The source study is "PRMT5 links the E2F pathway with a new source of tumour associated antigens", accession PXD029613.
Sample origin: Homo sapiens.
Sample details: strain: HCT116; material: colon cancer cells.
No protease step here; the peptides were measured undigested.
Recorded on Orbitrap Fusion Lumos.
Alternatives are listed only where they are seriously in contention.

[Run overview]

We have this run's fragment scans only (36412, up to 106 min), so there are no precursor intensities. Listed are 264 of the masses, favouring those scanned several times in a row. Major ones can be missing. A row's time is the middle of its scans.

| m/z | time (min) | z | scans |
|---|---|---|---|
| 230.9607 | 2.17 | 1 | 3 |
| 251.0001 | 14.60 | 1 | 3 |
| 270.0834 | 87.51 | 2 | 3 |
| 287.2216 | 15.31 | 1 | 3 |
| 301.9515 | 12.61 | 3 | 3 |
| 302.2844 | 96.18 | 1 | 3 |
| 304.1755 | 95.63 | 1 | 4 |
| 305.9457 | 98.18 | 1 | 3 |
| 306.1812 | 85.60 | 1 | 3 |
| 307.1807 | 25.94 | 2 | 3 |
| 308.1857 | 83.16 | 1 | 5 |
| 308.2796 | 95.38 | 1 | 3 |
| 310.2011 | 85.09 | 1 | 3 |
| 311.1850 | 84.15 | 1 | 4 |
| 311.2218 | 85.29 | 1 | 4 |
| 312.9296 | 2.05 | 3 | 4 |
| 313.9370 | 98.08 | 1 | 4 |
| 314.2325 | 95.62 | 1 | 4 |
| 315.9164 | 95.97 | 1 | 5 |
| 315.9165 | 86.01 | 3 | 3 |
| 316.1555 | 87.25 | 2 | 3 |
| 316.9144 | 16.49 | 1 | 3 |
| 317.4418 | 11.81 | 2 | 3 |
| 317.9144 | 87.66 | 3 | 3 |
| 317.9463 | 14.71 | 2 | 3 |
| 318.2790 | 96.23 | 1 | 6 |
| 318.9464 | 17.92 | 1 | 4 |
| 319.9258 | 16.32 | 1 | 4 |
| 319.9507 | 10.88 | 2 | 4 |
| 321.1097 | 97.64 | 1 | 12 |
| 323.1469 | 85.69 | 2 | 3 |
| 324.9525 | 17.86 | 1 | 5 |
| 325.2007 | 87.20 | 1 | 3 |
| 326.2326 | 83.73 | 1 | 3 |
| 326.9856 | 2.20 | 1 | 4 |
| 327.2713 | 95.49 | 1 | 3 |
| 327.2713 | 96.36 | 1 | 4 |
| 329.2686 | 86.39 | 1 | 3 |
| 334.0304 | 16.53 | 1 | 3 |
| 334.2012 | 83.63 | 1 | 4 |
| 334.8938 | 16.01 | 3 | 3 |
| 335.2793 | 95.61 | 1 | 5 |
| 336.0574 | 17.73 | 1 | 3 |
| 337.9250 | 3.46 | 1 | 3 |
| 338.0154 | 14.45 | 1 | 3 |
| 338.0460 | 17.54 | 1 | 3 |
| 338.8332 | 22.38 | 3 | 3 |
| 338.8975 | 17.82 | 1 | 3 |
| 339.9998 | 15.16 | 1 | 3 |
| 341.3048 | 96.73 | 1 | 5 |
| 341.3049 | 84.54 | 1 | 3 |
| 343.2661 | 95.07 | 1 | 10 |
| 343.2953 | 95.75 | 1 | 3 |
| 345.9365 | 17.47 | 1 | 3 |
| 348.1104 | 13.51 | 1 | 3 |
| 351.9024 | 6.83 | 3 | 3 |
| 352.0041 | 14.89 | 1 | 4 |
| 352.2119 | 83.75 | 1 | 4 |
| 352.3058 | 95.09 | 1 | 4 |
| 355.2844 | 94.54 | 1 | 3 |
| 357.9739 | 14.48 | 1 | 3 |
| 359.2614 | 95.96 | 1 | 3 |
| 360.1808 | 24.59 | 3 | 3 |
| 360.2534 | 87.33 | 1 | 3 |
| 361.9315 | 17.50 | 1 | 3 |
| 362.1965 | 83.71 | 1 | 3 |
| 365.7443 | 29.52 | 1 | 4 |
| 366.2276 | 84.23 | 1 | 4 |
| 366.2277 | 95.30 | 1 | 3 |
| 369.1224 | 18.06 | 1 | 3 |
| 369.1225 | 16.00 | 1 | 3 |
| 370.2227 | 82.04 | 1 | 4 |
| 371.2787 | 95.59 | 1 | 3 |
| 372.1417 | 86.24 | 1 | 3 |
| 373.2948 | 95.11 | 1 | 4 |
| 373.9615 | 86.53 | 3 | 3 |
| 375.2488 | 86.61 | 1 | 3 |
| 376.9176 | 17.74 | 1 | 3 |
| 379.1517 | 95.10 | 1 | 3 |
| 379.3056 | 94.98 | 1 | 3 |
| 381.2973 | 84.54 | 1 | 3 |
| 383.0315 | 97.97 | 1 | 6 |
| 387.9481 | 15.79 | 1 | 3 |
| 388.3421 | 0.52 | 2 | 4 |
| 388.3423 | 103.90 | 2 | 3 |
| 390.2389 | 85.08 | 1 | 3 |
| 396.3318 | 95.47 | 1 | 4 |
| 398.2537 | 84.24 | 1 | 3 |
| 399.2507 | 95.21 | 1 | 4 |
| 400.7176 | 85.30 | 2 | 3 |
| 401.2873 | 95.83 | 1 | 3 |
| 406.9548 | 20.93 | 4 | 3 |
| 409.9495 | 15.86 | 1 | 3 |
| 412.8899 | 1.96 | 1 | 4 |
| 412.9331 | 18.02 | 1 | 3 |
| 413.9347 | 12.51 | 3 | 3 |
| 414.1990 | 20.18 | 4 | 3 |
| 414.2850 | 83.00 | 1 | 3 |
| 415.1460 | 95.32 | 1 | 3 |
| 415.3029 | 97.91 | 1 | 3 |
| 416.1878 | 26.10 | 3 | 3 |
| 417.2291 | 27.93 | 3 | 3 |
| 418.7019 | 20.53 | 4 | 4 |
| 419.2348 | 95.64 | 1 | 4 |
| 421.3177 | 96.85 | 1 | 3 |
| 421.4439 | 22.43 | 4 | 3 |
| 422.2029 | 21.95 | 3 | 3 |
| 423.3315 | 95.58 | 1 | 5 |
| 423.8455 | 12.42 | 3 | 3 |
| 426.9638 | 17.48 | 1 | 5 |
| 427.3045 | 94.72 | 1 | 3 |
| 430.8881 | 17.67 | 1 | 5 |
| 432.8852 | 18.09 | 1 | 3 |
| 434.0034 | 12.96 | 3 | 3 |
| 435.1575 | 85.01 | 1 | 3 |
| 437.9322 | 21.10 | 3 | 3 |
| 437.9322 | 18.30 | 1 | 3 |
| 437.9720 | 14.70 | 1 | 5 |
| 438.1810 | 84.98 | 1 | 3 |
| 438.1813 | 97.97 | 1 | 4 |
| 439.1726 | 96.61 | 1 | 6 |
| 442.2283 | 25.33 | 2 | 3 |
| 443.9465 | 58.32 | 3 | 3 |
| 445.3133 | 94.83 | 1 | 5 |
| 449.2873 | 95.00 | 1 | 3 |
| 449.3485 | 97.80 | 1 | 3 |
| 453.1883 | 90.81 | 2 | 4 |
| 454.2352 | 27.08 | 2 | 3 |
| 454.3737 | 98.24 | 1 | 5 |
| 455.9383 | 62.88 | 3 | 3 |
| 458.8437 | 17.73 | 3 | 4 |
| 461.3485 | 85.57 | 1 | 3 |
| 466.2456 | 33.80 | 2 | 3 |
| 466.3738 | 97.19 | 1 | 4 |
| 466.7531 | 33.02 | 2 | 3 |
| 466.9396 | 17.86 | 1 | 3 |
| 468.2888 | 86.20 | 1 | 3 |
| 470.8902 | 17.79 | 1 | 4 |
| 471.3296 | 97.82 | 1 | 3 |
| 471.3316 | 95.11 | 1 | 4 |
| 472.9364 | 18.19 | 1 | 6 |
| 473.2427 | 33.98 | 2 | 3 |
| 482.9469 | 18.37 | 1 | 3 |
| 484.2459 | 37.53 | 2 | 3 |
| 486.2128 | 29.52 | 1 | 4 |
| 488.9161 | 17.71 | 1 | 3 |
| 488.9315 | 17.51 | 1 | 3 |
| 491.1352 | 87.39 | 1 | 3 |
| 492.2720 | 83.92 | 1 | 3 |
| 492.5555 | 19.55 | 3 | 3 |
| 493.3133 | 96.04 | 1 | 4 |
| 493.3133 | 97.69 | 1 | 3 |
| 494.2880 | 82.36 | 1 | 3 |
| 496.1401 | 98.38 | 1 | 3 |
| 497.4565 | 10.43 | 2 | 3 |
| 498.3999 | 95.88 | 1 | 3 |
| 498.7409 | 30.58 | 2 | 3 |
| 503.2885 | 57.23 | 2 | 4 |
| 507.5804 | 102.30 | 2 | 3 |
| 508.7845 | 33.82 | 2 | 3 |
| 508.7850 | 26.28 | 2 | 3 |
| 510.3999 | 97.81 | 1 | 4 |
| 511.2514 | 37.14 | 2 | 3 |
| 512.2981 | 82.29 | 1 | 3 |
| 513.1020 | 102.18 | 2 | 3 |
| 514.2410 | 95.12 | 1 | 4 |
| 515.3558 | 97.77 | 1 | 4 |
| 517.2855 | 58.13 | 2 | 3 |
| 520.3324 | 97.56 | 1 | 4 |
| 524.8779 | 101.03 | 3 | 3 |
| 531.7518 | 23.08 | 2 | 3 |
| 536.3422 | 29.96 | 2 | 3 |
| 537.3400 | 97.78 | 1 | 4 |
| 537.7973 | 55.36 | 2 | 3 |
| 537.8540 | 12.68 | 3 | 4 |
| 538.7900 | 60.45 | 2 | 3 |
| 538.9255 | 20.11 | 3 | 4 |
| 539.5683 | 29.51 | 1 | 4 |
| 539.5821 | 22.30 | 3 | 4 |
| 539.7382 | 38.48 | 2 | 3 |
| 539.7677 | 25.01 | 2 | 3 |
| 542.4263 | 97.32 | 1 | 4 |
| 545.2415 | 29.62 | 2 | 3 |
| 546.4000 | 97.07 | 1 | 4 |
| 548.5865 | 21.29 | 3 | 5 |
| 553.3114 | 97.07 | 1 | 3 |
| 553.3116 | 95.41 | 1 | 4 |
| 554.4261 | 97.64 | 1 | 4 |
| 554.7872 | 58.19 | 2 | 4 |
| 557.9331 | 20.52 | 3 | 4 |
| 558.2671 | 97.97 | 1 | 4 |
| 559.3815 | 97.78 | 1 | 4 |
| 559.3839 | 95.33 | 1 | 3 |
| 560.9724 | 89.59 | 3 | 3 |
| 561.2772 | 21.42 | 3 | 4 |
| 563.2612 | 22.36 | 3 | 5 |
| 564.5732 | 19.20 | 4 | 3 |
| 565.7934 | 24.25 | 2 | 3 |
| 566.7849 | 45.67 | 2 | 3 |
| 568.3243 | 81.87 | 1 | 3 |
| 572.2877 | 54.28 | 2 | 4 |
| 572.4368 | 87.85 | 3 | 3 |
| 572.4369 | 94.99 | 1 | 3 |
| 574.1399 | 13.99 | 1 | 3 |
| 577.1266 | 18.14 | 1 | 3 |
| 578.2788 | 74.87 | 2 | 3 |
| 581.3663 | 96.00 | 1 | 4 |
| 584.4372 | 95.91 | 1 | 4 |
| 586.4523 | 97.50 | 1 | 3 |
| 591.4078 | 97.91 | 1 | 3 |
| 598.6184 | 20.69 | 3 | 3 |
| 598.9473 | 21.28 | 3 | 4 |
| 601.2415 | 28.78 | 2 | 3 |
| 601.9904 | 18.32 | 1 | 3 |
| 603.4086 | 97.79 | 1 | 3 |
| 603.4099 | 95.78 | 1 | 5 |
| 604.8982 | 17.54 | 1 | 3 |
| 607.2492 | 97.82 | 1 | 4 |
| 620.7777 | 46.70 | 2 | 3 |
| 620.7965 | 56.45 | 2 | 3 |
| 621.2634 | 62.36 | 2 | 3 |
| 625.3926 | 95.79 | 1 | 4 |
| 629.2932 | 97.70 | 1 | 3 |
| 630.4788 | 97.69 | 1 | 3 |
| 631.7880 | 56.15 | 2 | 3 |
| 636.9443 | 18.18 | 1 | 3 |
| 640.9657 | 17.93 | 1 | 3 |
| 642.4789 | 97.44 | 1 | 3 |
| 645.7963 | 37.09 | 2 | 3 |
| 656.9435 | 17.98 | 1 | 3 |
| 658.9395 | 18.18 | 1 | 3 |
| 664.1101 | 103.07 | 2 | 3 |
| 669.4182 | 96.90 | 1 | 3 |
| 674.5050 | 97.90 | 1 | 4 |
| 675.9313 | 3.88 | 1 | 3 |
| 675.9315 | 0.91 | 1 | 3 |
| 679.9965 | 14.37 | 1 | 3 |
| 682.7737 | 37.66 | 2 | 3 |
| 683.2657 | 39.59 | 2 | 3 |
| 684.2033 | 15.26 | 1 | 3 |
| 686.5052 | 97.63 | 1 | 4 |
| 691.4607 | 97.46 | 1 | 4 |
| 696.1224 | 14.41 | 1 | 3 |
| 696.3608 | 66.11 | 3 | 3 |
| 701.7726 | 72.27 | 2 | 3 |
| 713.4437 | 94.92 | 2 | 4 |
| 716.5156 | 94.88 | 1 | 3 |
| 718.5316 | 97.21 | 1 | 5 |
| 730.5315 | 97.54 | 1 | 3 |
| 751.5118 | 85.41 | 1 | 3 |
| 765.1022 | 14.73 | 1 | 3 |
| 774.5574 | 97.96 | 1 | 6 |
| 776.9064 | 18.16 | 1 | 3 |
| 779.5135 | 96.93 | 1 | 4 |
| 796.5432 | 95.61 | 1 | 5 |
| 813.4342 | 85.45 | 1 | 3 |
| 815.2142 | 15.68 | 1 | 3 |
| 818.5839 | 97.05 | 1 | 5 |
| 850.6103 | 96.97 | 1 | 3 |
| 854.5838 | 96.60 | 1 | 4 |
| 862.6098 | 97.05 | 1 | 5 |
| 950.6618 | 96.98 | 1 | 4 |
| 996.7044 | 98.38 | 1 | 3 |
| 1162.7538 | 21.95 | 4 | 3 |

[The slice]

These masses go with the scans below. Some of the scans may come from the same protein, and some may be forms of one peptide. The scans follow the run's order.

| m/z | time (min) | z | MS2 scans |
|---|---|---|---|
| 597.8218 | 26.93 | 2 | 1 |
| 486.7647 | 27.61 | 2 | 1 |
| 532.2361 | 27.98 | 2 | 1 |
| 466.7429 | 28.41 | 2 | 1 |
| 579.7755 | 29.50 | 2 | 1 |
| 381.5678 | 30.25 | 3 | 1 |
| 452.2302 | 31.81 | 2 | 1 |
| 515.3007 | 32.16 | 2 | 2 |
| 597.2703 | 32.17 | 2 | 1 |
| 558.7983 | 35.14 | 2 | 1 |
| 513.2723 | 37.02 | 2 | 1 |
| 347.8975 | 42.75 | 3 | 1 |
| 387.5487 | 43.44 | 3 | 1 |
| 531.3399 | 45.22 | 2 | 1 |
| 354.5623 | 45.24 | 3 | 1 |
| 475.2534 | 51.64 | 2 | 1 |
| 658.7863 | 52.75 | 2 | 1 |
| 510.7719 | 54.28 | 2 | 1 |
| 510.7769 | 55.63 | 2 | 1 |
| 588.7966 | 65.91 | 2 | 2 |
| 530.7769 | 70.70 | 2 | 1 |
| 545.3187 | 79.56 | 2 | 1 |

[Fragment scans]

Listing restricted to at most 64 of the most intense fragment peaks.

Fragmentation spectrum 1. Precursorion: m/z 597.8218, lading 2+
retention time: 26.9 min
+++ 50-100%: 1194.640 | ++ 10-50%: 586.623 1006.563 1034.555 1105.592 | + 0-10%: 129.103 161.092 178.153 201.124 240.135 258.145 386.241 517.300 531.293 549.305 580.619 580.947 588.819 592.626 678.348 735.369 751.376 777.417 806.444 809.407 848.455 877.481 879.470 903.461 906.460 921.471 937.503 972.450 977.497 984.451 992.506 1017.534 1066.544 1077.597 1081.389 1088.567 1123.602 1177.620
Fragment ions: 161.092 y2 +AA; 517.300 y5 +KDI; 809.407 y7 +YE; 937.503 y8 +K; 1066.544 y9 +E; 258.145 b2 +KE; 386.241 b3 +K; 549.305 b4 +Y; 678.348 b5 +E; 806.444 b6 +K; 921.471 b7 +D; 1034.555 b8 +I; 1105.592 b9 +A; 240.135 b2-H2O; 531.293 b4-H2O; 903.461 b7-H2O; 1017.534 b8-NH3; 1088.567 b9-NH3; 1006.563 a8; 1077.597 a9; 588.819 parent-H2O^2; 1194.640 parent
Peptide call: KEKYEKDIAA (confidence 99%)
Source protein: High mobility group protein B1 (HMGB1, P09429) (or a close relative)

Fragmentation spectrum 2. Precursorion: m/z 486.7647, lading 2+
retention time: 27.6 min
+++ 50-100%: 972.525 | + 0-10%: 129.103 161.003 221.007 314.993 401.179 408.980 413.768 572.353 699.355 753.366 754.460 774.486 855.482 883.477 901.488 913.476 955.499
Fragment ions: 572.353 y6; 401.179 b3 +RED; 699.355 b6 +AAR; 883.477 b8 +AI; 753.366 b7-NH3; 855.482 a8; 972.525 parent
Peptide call: REDAARAIA (confidence 90%)
Source protein: Eukaryotic translation initiation factor 3 subunit G (EIF3G, O75821)

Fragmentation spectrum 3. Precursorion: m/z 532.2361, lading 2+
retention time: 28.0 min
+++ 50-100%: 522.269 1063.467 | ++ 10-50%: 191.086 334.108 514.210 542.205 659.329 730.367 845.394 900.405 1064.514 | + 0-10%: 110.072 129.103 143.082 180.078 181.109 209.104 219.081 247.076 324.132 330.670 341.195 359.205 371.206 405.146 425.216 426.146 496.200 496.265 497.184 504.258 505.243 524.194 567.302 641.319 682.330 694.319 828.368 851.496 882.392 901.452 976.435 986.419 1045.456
Fragment ions: 425.216 y3 +SRY; 522.269 y4 +P; 659.329 y5 +H; 730.367 y6 +A; 845.394 y7 +D; 976.435 y8 +M; 219.081 b2 +SM; 334.108 b3 +D; 405.146 b4 +A; 542.205 b5 +H; 882.392 b8 +PSR; 504.258 y4-H2O; 505.243 y4-NH3; 641.319 y5-H2O; 828.368 y7-NH3; 524.194 b5-H2O; 191.086 a2; 514.210 a5; 1063.467 parent; 181.109 AH-CO internal; 209.104 AH internal; 247.076 MD internal; 324.132 DAH internal; 341.195 PSR internal; 110.072 H immonium
Peptide call: SMDAHPSRY (confidence 99%)
Source protein: Protein argonaute-3 (AGO3, Q9H9G7) (or a close relative)

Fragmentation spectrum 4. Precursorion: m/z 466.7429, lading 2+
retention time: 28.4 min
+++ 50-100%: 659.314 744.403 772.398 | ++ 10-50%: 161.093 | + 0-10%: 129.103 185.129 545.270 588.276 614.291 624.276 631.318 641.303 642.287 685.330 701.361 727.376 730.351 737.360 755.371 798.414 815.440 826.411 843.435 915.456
Fragment ions: 161.093 y2 +AA; 545.270 b5; 659.314 b6 +N; 772.398 b7 +I; 843.435 b8 +A; 641.303 b6-H2O; 642.287 b6-NH3; 755.371 b7-NH3; 826.411 b8-NH3; 631.318 a6; 744.403 a7; 815.440 a8; 185.129 IA internal
Peptide call: AERSTNIAA (confidence 95%)
Source protein: 5'-deoxynucleotidase HDDC2 (HDDC2, Q7Z4H3)

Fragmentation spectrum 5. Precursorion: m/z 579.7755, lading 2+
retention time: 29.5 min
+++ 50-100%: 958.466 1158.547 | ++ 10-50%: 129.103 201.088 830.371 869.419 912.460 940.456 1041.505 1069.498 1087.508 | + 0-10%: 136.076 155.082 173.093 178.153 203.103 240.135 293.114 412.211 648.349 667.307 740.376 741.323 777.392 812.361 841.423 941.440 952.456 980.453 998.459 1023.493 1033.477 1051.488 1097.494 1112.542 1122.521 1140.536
Fragment ions: 667.307 y5; 830.371 y6 +Y; 958.466 y7 +K; 1087.508 y8 +E; 201.088 b2 +AE; 648.349 b5 +KYR; 777.392 b6 +E; 940.456 b7 +Y; 1069.498 b8 +E; 812.361 y6-H2O; 941.440 y7-NH3; 1051.488 b8-H2O; 173.093 a2; 912.460 a7; 1041.505 a8; 1158.547 parent; 293.114 EY internal; 136.076 Y immonium
Peptide call: AEKYREYEA (confidence 99%)
Source protein: 12S rRNA N(4)-cytidine methyltransferase METTL15 (METTL15, A6NJ78) (or a close relative)

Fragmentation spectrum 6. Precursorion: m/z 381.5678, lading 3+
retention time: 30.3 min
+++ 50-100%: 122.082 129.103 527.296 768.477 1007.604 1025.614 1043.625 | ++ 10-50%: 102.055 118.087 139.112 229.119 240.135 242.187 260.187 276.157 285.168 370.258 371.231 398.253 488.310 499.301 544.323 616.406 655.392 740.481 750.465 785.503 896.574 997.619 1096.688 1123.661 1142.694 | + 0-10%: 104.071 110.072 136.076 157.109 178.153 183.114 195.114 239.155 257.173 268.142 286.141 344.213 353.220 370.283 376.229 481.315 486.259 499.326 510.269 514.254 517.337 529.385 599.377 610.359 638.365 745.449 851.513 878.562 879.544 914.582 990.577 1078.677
Fragment ions: 118.087 y1 +V; 488.310 y4 +LKE; 616.406 y5 +K; 745.449 y6 +E; 285.168 b2 +RQ; 398.253 b3 +L; 527.296 b4 +E; 655.392 b5 +K; 768.477 b6 +L; 896.574 b7 +K; 1025.614 b8 +E; 229.119 y2-H2O; 599.377 y5-NH3; 268.142 b2-NH3; 510.269 b4-NH3; 638.365 b5-NH3; 750.465 b6-H2O; 376.229 b6-NH3^2; 878.562 b7-H2O; 879.544 b7-NH3; 1007.604 b8-H2O; 257.173 a2; 370.258 a3; 499.301 a4; 740.481 a6; 997.619 a8; 1142.694 parent; 242.187 KL internal; 353.220 LEK-H2O internal; 370.283 KLK internal; 371.231 LEK internal; 499.326 EKLK internal; 102.055 E immonium
Peptide call: RQLEKLKEV (confidence 90%) / RQIEKLKLD (confidence 5%)
Different peptides fit this precursor.
Source protein: THAP domain-containing protein 1 (THAP1, Q9NVV9)

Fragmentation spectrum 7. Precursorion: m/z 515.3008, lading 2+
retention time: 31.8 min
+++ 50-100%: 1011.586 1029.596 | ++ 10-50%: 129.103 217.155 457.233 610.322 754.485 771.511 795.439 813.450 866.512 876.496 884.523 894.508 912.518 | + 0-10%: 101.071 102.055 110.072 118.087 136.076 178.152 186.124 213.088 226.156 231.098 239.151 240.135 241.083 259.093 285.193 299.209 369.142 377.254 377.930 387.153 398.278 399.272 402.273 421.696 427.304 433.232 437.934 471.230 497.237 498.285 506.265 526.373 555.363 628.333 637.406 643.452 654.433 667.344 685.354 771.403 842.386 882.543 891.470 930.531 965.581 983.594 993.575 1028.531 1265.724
Fragment ions: 118.087 y1 +V; 217.155 y2 +V; 402.273 y4 +GK; 643.452 y6 +KI; 771.511 y7 +Q; 259.093 b2 +EE; 387.153 b3 +Q; 628.333 b5 +KI; 685.354 b6 +G; 813.450 b7 +K; 912.518 b8 +V; 754.485 y7-NH3; 882.543 y8-H2O; 241.083 b2-H2O; 369.142 b3-H2O; 497.237 b4-H2O; 610.322 b5-H2O; 667.344 b6-H2O; 795.439 b7-H2O; 894.508 b8-H2O; 102.055 a1; 231.098 a2; 884.523 a8; 1029.596 parent; 285.193 GKV internal; 299.209 KIG internal; 398.278 IGKV internal; 427.304 KIGK internal; 101.071 Q immonium
Peptide call: EEQKIGKVV (confidence 99%)
Source protein: DNA repair protein complementing XP-A cells (XPA, P23025)

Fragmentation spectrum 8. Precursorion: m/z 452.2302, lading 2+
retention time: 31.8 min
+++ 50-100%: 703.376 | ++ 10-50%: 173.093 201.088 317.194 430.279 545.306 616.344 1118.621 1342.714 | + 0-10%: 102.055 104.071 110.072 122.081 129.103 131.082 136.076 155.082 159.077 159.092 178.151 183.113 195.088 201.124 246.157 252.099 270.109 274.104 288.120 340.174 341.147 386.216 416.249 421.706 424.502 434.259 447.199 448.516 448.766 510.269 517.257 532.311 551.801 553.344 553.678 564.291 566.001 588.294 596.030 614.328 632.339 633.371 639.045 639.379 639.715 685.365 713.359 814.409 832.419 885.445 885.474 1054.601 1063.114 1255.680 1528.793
Fragment ions: 246.157 y2 +RA; 317.194 y3 +A; 430.279 y4 +I; 545.306 y5 +D; 616.344 y6 +A; 703.376 y7 +S; 832.419 y8 +E; 201.088 b2 +AE; 288.120 b3 +S; 814.409 b8; 685.365 y7-H2O; 270.109 b3-H2O; 341.147 b4-H2O; 173.093 a2; 131.082 SA-CO internal; 159.077 SA internal; 274.104 SAD internal; 102.055 E immonium
Peptide call: AESADIARA (confidence 99%)
Source protein: SAC3 domain-containing protein 1 (SAC3D1, A6NKF1)

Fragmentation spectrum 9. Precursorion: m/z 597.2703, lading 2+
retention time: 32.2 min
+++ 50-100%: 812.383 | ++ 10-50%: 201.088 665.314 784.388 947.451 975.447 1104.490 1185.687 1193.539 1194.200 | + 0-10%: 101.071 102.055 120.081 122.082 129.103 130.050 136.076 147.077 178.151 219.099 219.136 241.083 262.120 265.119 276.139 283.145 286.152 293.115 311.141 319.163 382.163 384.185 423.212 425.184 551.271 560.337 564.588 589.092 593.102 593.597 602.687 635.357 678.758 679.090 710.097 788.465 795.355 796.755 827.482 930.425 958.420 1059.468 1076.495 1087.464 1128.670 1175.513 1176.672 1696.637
Fragment ions: 219.099 y2 +EA; 382.163 y3 +Y; 286.152 b2 +RE; 423.212 b3 +H; 551.271 b4 +Q; 276.139 b4^2; 665.314 b5 +N; 812.383 b6 +F; 975.447 b7 +Y; 1104.490 b8 +E; 201.088 y2-H2O; 795.355 b6-NH3; 958.420 b7-NH3; 1087.464 b8-NH3; 784.388 a6; 947.451 a7; 1076.495 a8; 1193.539 parent; 262.120 NF internal; 265.119 YE-CO internal; 283.145 FY-CO internal; 293.115 YE internal; 311.141 FY internal; 425.184 NFY internal; 101.071 Q immonium; 102.055 E immonium; 120.081 F immonium; 136.076 Y immonium
Peptide call: REHQNFYEA (confidence 99%)
Source protein: Rho GTPase-activating protein 42 (ARHGAP42, A6NI28)

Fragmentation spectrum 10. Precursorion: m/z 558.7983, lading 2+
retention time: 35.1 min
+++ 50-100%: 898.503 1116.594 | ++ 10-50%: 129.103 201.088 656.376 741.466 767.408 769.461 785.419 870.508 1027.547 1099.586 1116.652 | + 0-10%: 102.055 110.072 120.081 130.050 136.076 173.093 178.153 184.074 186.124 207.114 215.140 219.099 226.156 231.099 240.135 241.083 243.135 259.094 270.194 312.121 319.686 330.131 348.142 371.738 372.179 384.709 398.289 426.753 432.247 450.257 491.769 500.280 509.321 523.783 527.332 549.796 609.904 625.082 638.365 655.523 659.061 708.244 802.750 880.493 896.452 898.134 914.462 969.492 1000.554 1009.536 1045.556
Fragment ions: 219.099 y2 +EA; 348.142 y3 +E; 270.194 b2 +RL; 398.289 b3 +K; 527.332 b4 +E; 656.376 b5 +E; 769.461 b6 +L; 898.503 b7 +E; 1027.547 b8 +E; 201.088 y2-H2O; 330.131 y3-H2O; 509.321 b4-H2O; 638.365 b5-H2O; 319.686 b5-H2O^2; 880.493 b7-H2O; 1009.536 b8-H2O; 741.466 a6; 870.508 a7; 549.796 parent-H2O^2; 1116.594 parent; 372.179 EEL internal; 102.055 E immonium
Peptide call: RLKEELEEA (confidence 99%)
Source protein: Eukaryotic translation initiation factor 4 gamma 1 (EIF4G1, Q04637)

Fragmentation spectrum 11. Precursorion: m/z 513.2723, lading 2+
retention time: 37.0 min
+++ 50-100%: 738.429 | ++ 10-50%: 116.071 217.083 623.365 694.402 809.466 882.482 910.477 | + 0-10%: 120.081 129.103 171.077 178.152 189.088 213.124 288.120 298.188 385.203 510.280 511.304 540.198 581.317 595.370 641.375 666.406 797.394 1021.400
Fragment ions: 116.071 y1 +P; 641.375 y6; 738.429 y7 +P; 809.466 y8 +A; 217.083 b2 +SE; 288.120 b3 +A; 797.394 b8; 910.477 b9 +L; 189.088 a2; 882.482 a9; 510.280 PGQRA internal; 623.365 PGQRAL internal
Peptide call: SEAPGQRALP (confidence 99%)
Source protein: Eukaryotic translation initiation factor 4 gamma 1 (EIF4G1, Q04637)

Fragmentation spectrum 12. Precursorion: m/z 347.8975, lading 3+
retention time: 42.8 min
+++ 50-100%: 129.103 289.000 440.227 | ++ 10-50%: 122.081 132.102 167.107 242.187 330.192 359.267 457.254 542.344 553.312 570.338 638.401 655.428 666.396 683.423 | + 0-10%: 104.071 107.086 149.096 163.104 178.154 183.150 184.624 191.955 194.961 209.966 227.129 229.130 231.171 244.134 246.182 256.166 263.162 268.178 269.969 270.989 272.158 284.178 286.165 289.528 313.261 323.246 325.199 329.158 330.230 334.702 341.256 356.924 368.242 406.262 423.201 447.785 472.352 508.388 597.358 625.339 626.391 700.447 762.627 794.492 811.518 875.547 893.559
Fragment ions: 132.102 y1 +L; 231.171 y2 +V; 359.267 y3 +K; 472.352 y4 +L; 457.254 b4; 229.130 b4^2; 570.338 b5 +I; 683.423 b6 +L; 811.518 b7 +K; 406.262 b7^2; 341.256 y3-H2O; 268.178 b2-NH3; 325.199 b3-NH3; 163.104 b3-NH3^2; 440.227 b4-NH3; 553.312 b5-NH3; 666.396 b6-NH3; 794.492 b7-NH3; 893.559 b8-NH3; 542.344 a5; 655.428 a6; 242.187 LK internal; 329.158 RGD internal
Peptide call: KRGDILKVL (confidence 99%)
Source protein: Growth factor receptor-bound protein 2 (GRB2, P62993)

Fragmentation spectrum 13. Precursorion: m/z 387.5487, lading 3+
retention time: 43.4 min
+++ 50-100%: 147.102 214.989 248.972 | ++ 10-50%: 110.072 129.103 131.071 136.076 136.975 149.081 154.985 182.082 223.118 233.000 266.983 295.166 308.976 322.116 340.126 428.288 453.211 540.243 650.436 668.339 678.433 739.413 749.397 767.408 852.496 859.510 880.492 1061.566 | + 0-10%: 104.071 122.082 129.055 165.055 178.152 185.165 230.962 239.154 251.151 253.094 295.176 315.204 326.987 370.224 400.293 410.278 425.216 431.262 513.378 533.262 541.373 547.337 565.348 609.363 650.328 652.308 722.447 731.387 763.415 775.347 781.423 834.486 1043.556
Fragment ions: 182.082 y1 +Y; 295.166 y2 +L; 609.363 y5 +SKV; 722.447 y6 +I; 859.510 y7 +H; 1061.566 y9 +SD; 767.408 b7; 1043.556 y9-H2O; 749.397 b7-H2O; 739.413 a7; 110.072 H immonium; 136.076 Y immonium
Peptide call: VSDHISKVLY (confidence 99%)
Source protein: Constitutive coactivator of peroxisome proliferator-activated receptor gamma (FAM120B, Q96EK7)

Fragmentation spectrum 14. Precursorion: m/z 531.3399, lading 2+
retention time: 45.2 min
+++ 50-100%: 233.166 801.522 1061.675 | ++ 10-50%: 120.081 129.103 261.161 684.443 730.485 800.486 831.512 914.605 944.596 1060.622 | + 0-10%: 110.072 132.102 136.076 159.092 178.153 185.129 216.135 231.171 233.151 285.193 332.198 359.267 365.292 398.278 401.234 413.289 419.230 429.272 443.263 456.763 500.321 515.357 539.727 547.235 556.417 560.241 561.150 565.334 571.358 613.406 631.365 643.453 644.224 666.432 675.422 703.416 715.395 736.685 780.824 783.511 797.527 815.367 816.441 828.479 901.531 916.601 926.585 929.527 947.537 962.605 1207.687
Fragment ions: 231.171 y2 +LV; 359.267 y3 +K; 515.357 y5 +GV; 643.453 y6 +K; 730.485 y7 +S; 801.522 y8 +A; 914.605 y9 +I; 261.161 b2 +FI; 332.198 b3 +A; 419.230 b4 +S; 703.416 b7 +KGV; 831.512 b8 +K; 944.596 b9 +L; 783.511 y8-H2O; 926.585 b9-H2O; 233.166 a2; 675.422 a7; 916.601 a9; 1061.675 parent; 185.129 IA internal; 216.135 SK internal; 285.193 KGV internal; 398.278 GVKL internal; 413.289 KGVK internal; 120.081 F immonium
Peptide call: FIASKGVKLV (confidence 99%)
Source protein: Alpha-actinin-4 (ACTN4, O43707) (or a close relative)

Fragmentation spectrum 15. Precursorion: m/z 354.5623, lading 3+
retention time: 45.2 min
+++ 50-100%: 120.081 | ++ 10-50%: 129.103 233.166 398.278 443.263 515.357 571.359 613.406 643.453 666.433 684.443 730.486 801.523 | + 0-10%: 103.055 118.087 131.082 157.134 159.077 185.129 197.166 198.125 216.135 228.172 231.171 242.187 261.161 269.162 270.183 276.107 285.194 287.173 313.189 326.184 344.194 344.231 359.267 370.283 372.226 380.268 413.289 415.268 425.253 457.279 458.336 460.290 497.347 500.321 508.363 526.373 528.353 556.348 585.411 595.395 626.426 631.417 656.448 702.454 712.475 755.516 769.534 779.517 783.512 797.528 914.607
Same neutral mass as scan 14, in a different charge state and at about the same time. The peaks in common include scan 14's b2, y2, y3, y5, y6, y7, y8 and y9.
Fragment ions: 118.087 y1 +V; 231.171 y2 +L; 359.267 y3 +K; 458.336 y4 +V; 515.357 y5 +G; 643.453 y6 +K; 730.486 y7 +S; 801.523 y8 +A; 914.607 y9 +I; 261.161 b2 +FI; 626.426 y6-NH3; 712.475 y7-H2O; 783.512 y8-H2O; 233.166 a2; 131.082 AS-CO internal; 157.134 IA-CO internal; 159.077 AS internal; 185.129 IA internal; 198.125 SK-H2O internal; 216.135 SK internal; 228.172 VK internal; 242.187 KL internal; 269.162 ASK-H2O internal; 285.194 KGV internal; 287.173 ASK internal; 344.194 ASKG internal; 372.226 SKGV internal; 398.278 GVKL internal; 413.289 KGVK internal; 120.081 F immonium
Peptide call: FIASKGVKLV (confidence 99%)
Source protein: Alpha-actinin-4 (ACTN4, O43707) (or a close relative)

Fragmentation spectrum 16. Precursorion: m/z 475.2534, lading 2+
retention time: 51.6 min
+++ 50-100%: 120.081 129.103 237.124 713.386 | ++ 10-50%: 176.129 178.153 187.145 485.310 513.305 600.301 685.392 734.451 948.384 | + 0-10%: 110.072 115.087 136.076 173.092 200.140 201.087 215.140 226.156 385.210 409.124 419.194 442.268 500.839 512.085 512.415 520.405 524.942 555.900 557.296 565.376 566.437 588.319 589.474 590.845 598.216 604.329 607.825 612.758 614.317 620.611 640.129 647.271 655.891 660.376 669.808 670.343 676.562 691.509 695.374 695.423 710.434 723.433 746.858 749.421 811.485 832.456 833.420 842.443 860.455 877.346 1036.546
Fragment ions: 237.124 y2 +FA; 749.421 y7; 201.087 b2 +AE; 442.268 b4 +KI; 557.296 b5 +D; 614.317 b6 +G; 713.386 b7 +V; 860.455 b8 +F; 695.374 b7-H2O; 842.443 b8-H2O; 173.092 a2; 685.392 a7; 832.456 a8; 385.210 IDGV internal; 419.194 DGVF internal; 120.081 F immonium
Peptide call: AEKIDGVFA (confidence 99%)
Source protein: Replication factor C subunit 4 (RFC4, P35249)

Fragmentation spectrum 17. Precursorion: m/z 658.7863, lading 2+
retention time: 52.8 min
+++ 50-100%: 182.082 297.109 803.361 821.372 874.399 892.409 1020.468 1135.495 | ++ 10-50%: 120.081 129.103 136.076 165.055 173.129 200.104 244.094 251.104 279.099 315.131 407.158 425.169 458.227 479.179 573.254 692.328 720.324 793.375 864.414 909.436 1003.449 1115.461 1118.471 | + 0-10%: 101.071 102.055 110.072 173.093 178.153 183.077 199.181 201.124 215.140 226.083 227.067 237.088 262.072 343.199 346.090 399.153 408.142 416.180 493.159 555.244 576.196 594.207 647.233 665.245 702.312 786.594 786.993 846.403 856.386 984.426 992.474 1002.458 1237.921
Fragment ions: 182.082 y1 +Y; 297.109 y2 +D; 425.169 y3 +Q; 343.199 b3 +KVD; 458.227 b4 +D; 573.254 b5 +D; 720.324 b6 +F; 821.372 b7 +T; 892.409 b8 +A; 1020.468 b9 +Q; 1135.495 b10 +D; 279.099 y2-H2O; 407.158 y3-H2O; 408.142 y3-NH3; 479.179 y4-NH3; 555.244 b5-H2O; 702.312 b6-H2O; 803.361 b7-H2O; 874.399 b8-H2O; 1002.458 b9-H2O; 1003.449 b9-NH3; 1118.471 b10-NH3; 692.328 a6; 793.375 a7; 864.414 a8; 992.474 a9; 173.093 TA internal; 200.104 AQ internal; 244.094 QD internal; 315.131 AQD internal; 346.090 DDD internal; 416.180 TAQD internal; 493.159 DDDF internal; 101.071 Q immonium; 120.081 F immonium; 136.076 Y immonium
Peptide call: KVDDDFTAQDY (confidence 99%)
Source protein: Cytokine receptor-like factor 3 (CRLF3, Q8IUI8)

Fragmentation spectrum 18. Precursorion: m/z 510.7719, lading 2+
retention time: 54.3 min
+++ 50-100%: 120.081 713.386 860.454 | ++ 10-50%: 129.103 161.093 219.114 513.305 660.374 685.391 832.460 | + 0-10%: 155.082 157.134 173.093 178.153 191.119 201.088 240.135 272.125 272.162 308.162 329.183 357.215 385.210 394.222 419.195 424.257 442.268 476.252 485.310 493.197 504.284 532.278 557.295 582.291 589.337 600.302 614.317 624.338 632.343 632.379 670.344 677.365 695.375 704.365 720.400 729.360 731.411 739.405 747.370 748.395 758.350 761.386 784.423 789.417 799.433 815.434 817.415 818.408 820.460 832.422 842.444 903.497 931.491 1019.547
Against scan 16, the neutral mass is about 71.04 Da heavier. Shared peaks include that scan's b2, b4, b5, b6, b7 and b8. Shifted by that mass: scan 16's y2 to 308.162 (y3 here), y7 to 820.460 (y8 here).
Fragment ions: 161.093 y2 +AA; 308.162 y3 +F; 820.460 y8; 201.088 b2 +AE; 329.183 b3 +K; 442.268 b4 +I; 557.295 b5 +D; 614.317 b6 +G; 713.386 b7 +V; 860.454 b8 +F; 931.491 b9 +A; 424.257 b4-H2O; 695.375 b7-H2O; 842.444 b8-H2O; 173.093 a2; 685.391 a7; 832.460 a8; 903.497 a9; 191.119 FA-CO internal; 219.114 FA internal; 272.125 DGV internal; 357.215 KID internal; 385.210 IDGV internal; 419.195 DGVF internal; 120.081 F immonium
Peptide call: AEKIDGVFAA (confidence 99%)
Source protein: Replication factor C subunit 4 (RFC4, P35249)

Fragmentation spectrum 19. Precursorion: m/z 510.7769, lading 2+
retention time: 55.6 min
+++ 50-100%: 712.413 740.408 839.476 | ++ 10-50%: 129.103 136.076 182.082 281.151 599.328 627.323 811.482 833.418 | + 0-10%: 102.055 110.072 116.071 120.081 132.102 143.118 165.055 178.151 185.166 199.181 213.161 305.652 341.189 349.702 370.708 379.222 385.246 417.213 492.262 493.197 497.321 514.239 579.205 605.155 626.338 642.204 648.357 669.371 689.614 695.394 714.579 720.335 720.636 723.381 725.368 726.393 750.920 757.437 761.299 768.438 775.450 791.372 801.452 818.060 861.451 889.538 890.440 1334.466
Fragment ions: 182.082 y1 +Y; 281.151 y2 +V; 514.239 b5; 627.323 b6 +L; 740.408 b7 +L; 370.708 b7^2; 839.476 b8 +V; 305.652 b6-NH3^2; 723.381 b7-NH3; 599.328 a6; 712.413 a7; 811.482 a8; 185.166 LV-CO internal; 213.161 LV internal; 497.321 RNLL internal; 136.076 Y immonium
Peptide call: GADRNLLVY (confidence 95%)
Source protein: Zinc finger protein 430 (ZNF430, Q9H8G1)

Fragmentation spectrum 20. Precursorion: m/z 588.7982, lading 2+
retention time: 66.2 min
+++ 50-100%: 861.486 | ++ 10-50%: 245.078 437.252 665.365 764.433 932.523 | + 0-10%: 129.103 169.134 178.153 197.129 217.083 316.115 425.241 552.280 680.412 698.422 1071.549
Fragment ions: 437.252 y3 +VRY; 552.280 y4 +D; 665.365 y5 +L; 764.433 y6 +V; 861.486 y7 +P; 932.523 y8 +A; 245.078 b2 +DE; 316.115 b3 +A; 217.083 a2; 169.134 PV-CO internal; 197.129 PV internal; 425.241 PVLD internal; 680.412 PVLDVR internal
Peptide call: DEAPVLDVRY (confidence 99%)
Source protein: REST corepressor 1 (RCOR1, Q9UKL0)

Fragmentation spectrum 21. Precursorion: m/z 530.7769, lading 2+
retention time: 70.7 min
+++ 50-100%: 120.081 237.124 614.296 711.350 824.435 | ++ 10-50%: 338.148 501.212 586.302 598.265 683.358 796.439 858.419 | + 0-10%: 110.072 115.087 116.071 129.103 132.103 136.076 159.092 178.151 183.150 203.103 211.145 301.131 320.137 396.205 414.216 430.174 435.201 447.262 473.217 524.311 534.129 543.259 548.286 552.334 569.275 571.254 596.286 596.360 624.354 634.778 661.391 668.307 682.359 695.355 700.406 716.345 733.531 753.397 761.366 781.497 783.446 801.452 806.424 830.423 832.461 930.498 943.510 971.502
Fragment ions: 237.124 y2 +FA; 447.262 y4 +PI; 338.148 b3 +AEH; 501.212 b4 +Y; 614.296 b5 +L; 711.350 b6 +P; 824.435 b7 +I; 971.502 b8 +F; 320.137 b3-H2O; 596.286 b5-H2O; 806.424 b7-H2O; 473.217 a4; 586.302 a5; 683.358 a6; 796.439 a7; 943.510 a8; 183.150 LP-CO internal; 211.145 LP internal; 301.131 HY internal; 414.216 HYL internal; 430.174 EHY internal; 543.259 EHYL internal; 110.072 H immonium; 120.081 F immonium; 136.076 Y immonium
Peptide call: AEHYLPIFA (confidence 99%)
Source protein: E3 ubiquitin-protein ligase LRSAM1 (LRSAM1, Q6UWE0)

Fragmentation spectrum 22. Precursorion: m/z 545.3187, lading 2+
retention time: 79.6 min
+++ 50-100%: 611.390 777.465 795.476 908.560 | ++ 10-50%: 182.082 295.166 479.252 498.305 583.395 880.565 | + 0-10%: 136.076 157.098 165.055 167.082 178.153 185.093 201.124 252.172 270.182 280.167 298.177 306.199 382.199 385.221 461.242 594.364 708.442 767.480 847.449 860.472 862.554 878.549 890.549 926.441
Fragment ions: 182.082 y1 +Y; 295.166 y2 +L; 382.199 y3 +S; 479.252 y4 +P; 385.221 b3 +RID; 498.305 b4 +L; 611.390 b5 +I; 306.199 b5^2; 708.442 b6 +P; 795.476 b7 +S; 908.560 b8 +L; 461.242 y4-H2O; 594.364 b5-NH3; 777.465 b7-H2O; 890.549 b8-H2O; 583.395 a5; 767.480 a7; 880.565 a8; 157.098 PS-CO internal; 167.082 PS-H2O internal; 185.093 PS internal; 201.124 SL internal; 280.167 IPS-H2O internal; 298.177 IPS internal; 136.076 Y immonium
Peptide call: RIDLIPSLY (confidence 99%)
Source protein: Nuclear pore complex protein Nup88 (NUP88, Q99567)

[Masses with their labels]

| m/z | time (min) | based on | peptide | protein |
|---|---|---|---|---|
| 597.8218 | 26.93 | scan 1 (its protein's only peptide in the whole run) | KEKYEKDIAA | HMGB1 (or a close relative) (rests on one peptide) |
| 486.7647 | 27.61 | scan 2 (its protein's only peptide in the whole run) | REDAARAIA | EIF3G (rests on one peptide) |
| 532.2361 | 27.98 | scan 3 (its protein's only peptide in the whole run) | SMDAHPSRY | AGO3 (or a close relative) (rests on one peptide) |
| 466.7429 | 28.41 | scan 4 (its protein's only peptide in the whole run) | AERSTNIAA | HDDC2 (rests on one peptide) |
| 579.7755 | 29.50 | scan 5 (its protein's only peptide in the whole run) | AEKYREYEA | METTL15 (or a close relative) (rests on one peptide) |
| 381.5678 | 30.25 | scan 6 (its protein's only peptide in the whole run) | RQLEKLKEV | THAP1 (rests on one peptide) |
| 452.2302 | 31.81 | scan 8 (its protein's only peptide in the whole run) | AESADIARA | SAC3D1 (rests on one peptide) |
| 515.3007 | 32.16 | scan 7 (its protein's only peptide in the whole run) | EEQKIGKVV | XPA (rests on one peptide) |
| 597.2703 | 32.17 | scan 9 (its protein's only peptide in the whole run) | REHQNFYEA | ARHGAP42 (rests on one peptide) |
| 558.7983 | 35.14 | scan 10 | RLKEELEEA | EIF4G1 |
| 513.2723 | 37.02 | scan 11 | SEAPGQRALP | EIF4G1 |
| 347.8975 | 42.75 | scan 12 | KRGDILKVL | GRB2 |
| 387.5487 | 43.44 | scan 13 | VSDHISKVLY | FAM120B |
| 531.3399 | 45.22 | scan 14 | FIASKGVKLV | ACTN4 (or a close relative) |
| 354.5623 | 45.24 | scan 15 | FIASKGVKLV | ACTN4 (or a close relative) |
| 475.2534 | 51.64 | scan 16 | AEKIDGVFA | RFC4 |
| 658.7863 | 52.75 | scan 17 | KVDDDFTAQDY | CRLF3 |
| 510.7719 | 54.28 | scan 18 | AEKIDGVFAA | RFC4 |
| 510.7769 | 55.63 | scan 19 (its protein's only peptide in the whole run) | GADRNLLVY | ZNF430 (rests on one peptide) |
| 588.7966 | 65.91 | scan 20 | DEAPVLDVRY | RCOR1 |
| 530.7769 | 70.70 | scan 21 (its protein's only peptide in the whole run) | AEHYLPIFA | LRSAM1 (rests on one peptide) |
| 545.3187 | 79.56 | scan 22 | RIDLIPSLY | NUP88 |

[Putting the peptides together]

- Scans 10 and 11: 2 peptides of Eukaryotic translation initiation factor 4 gamma 1 (EIF4G1, Q04637). These scans cover residues 879-887 and 1430-1439 of its 1599 residues.
- Scans 16 and 18: 2 peptides of Replication factor C subunit 4 (RFC4, P35249). These scans cover residues 271-280 of its 363 residues.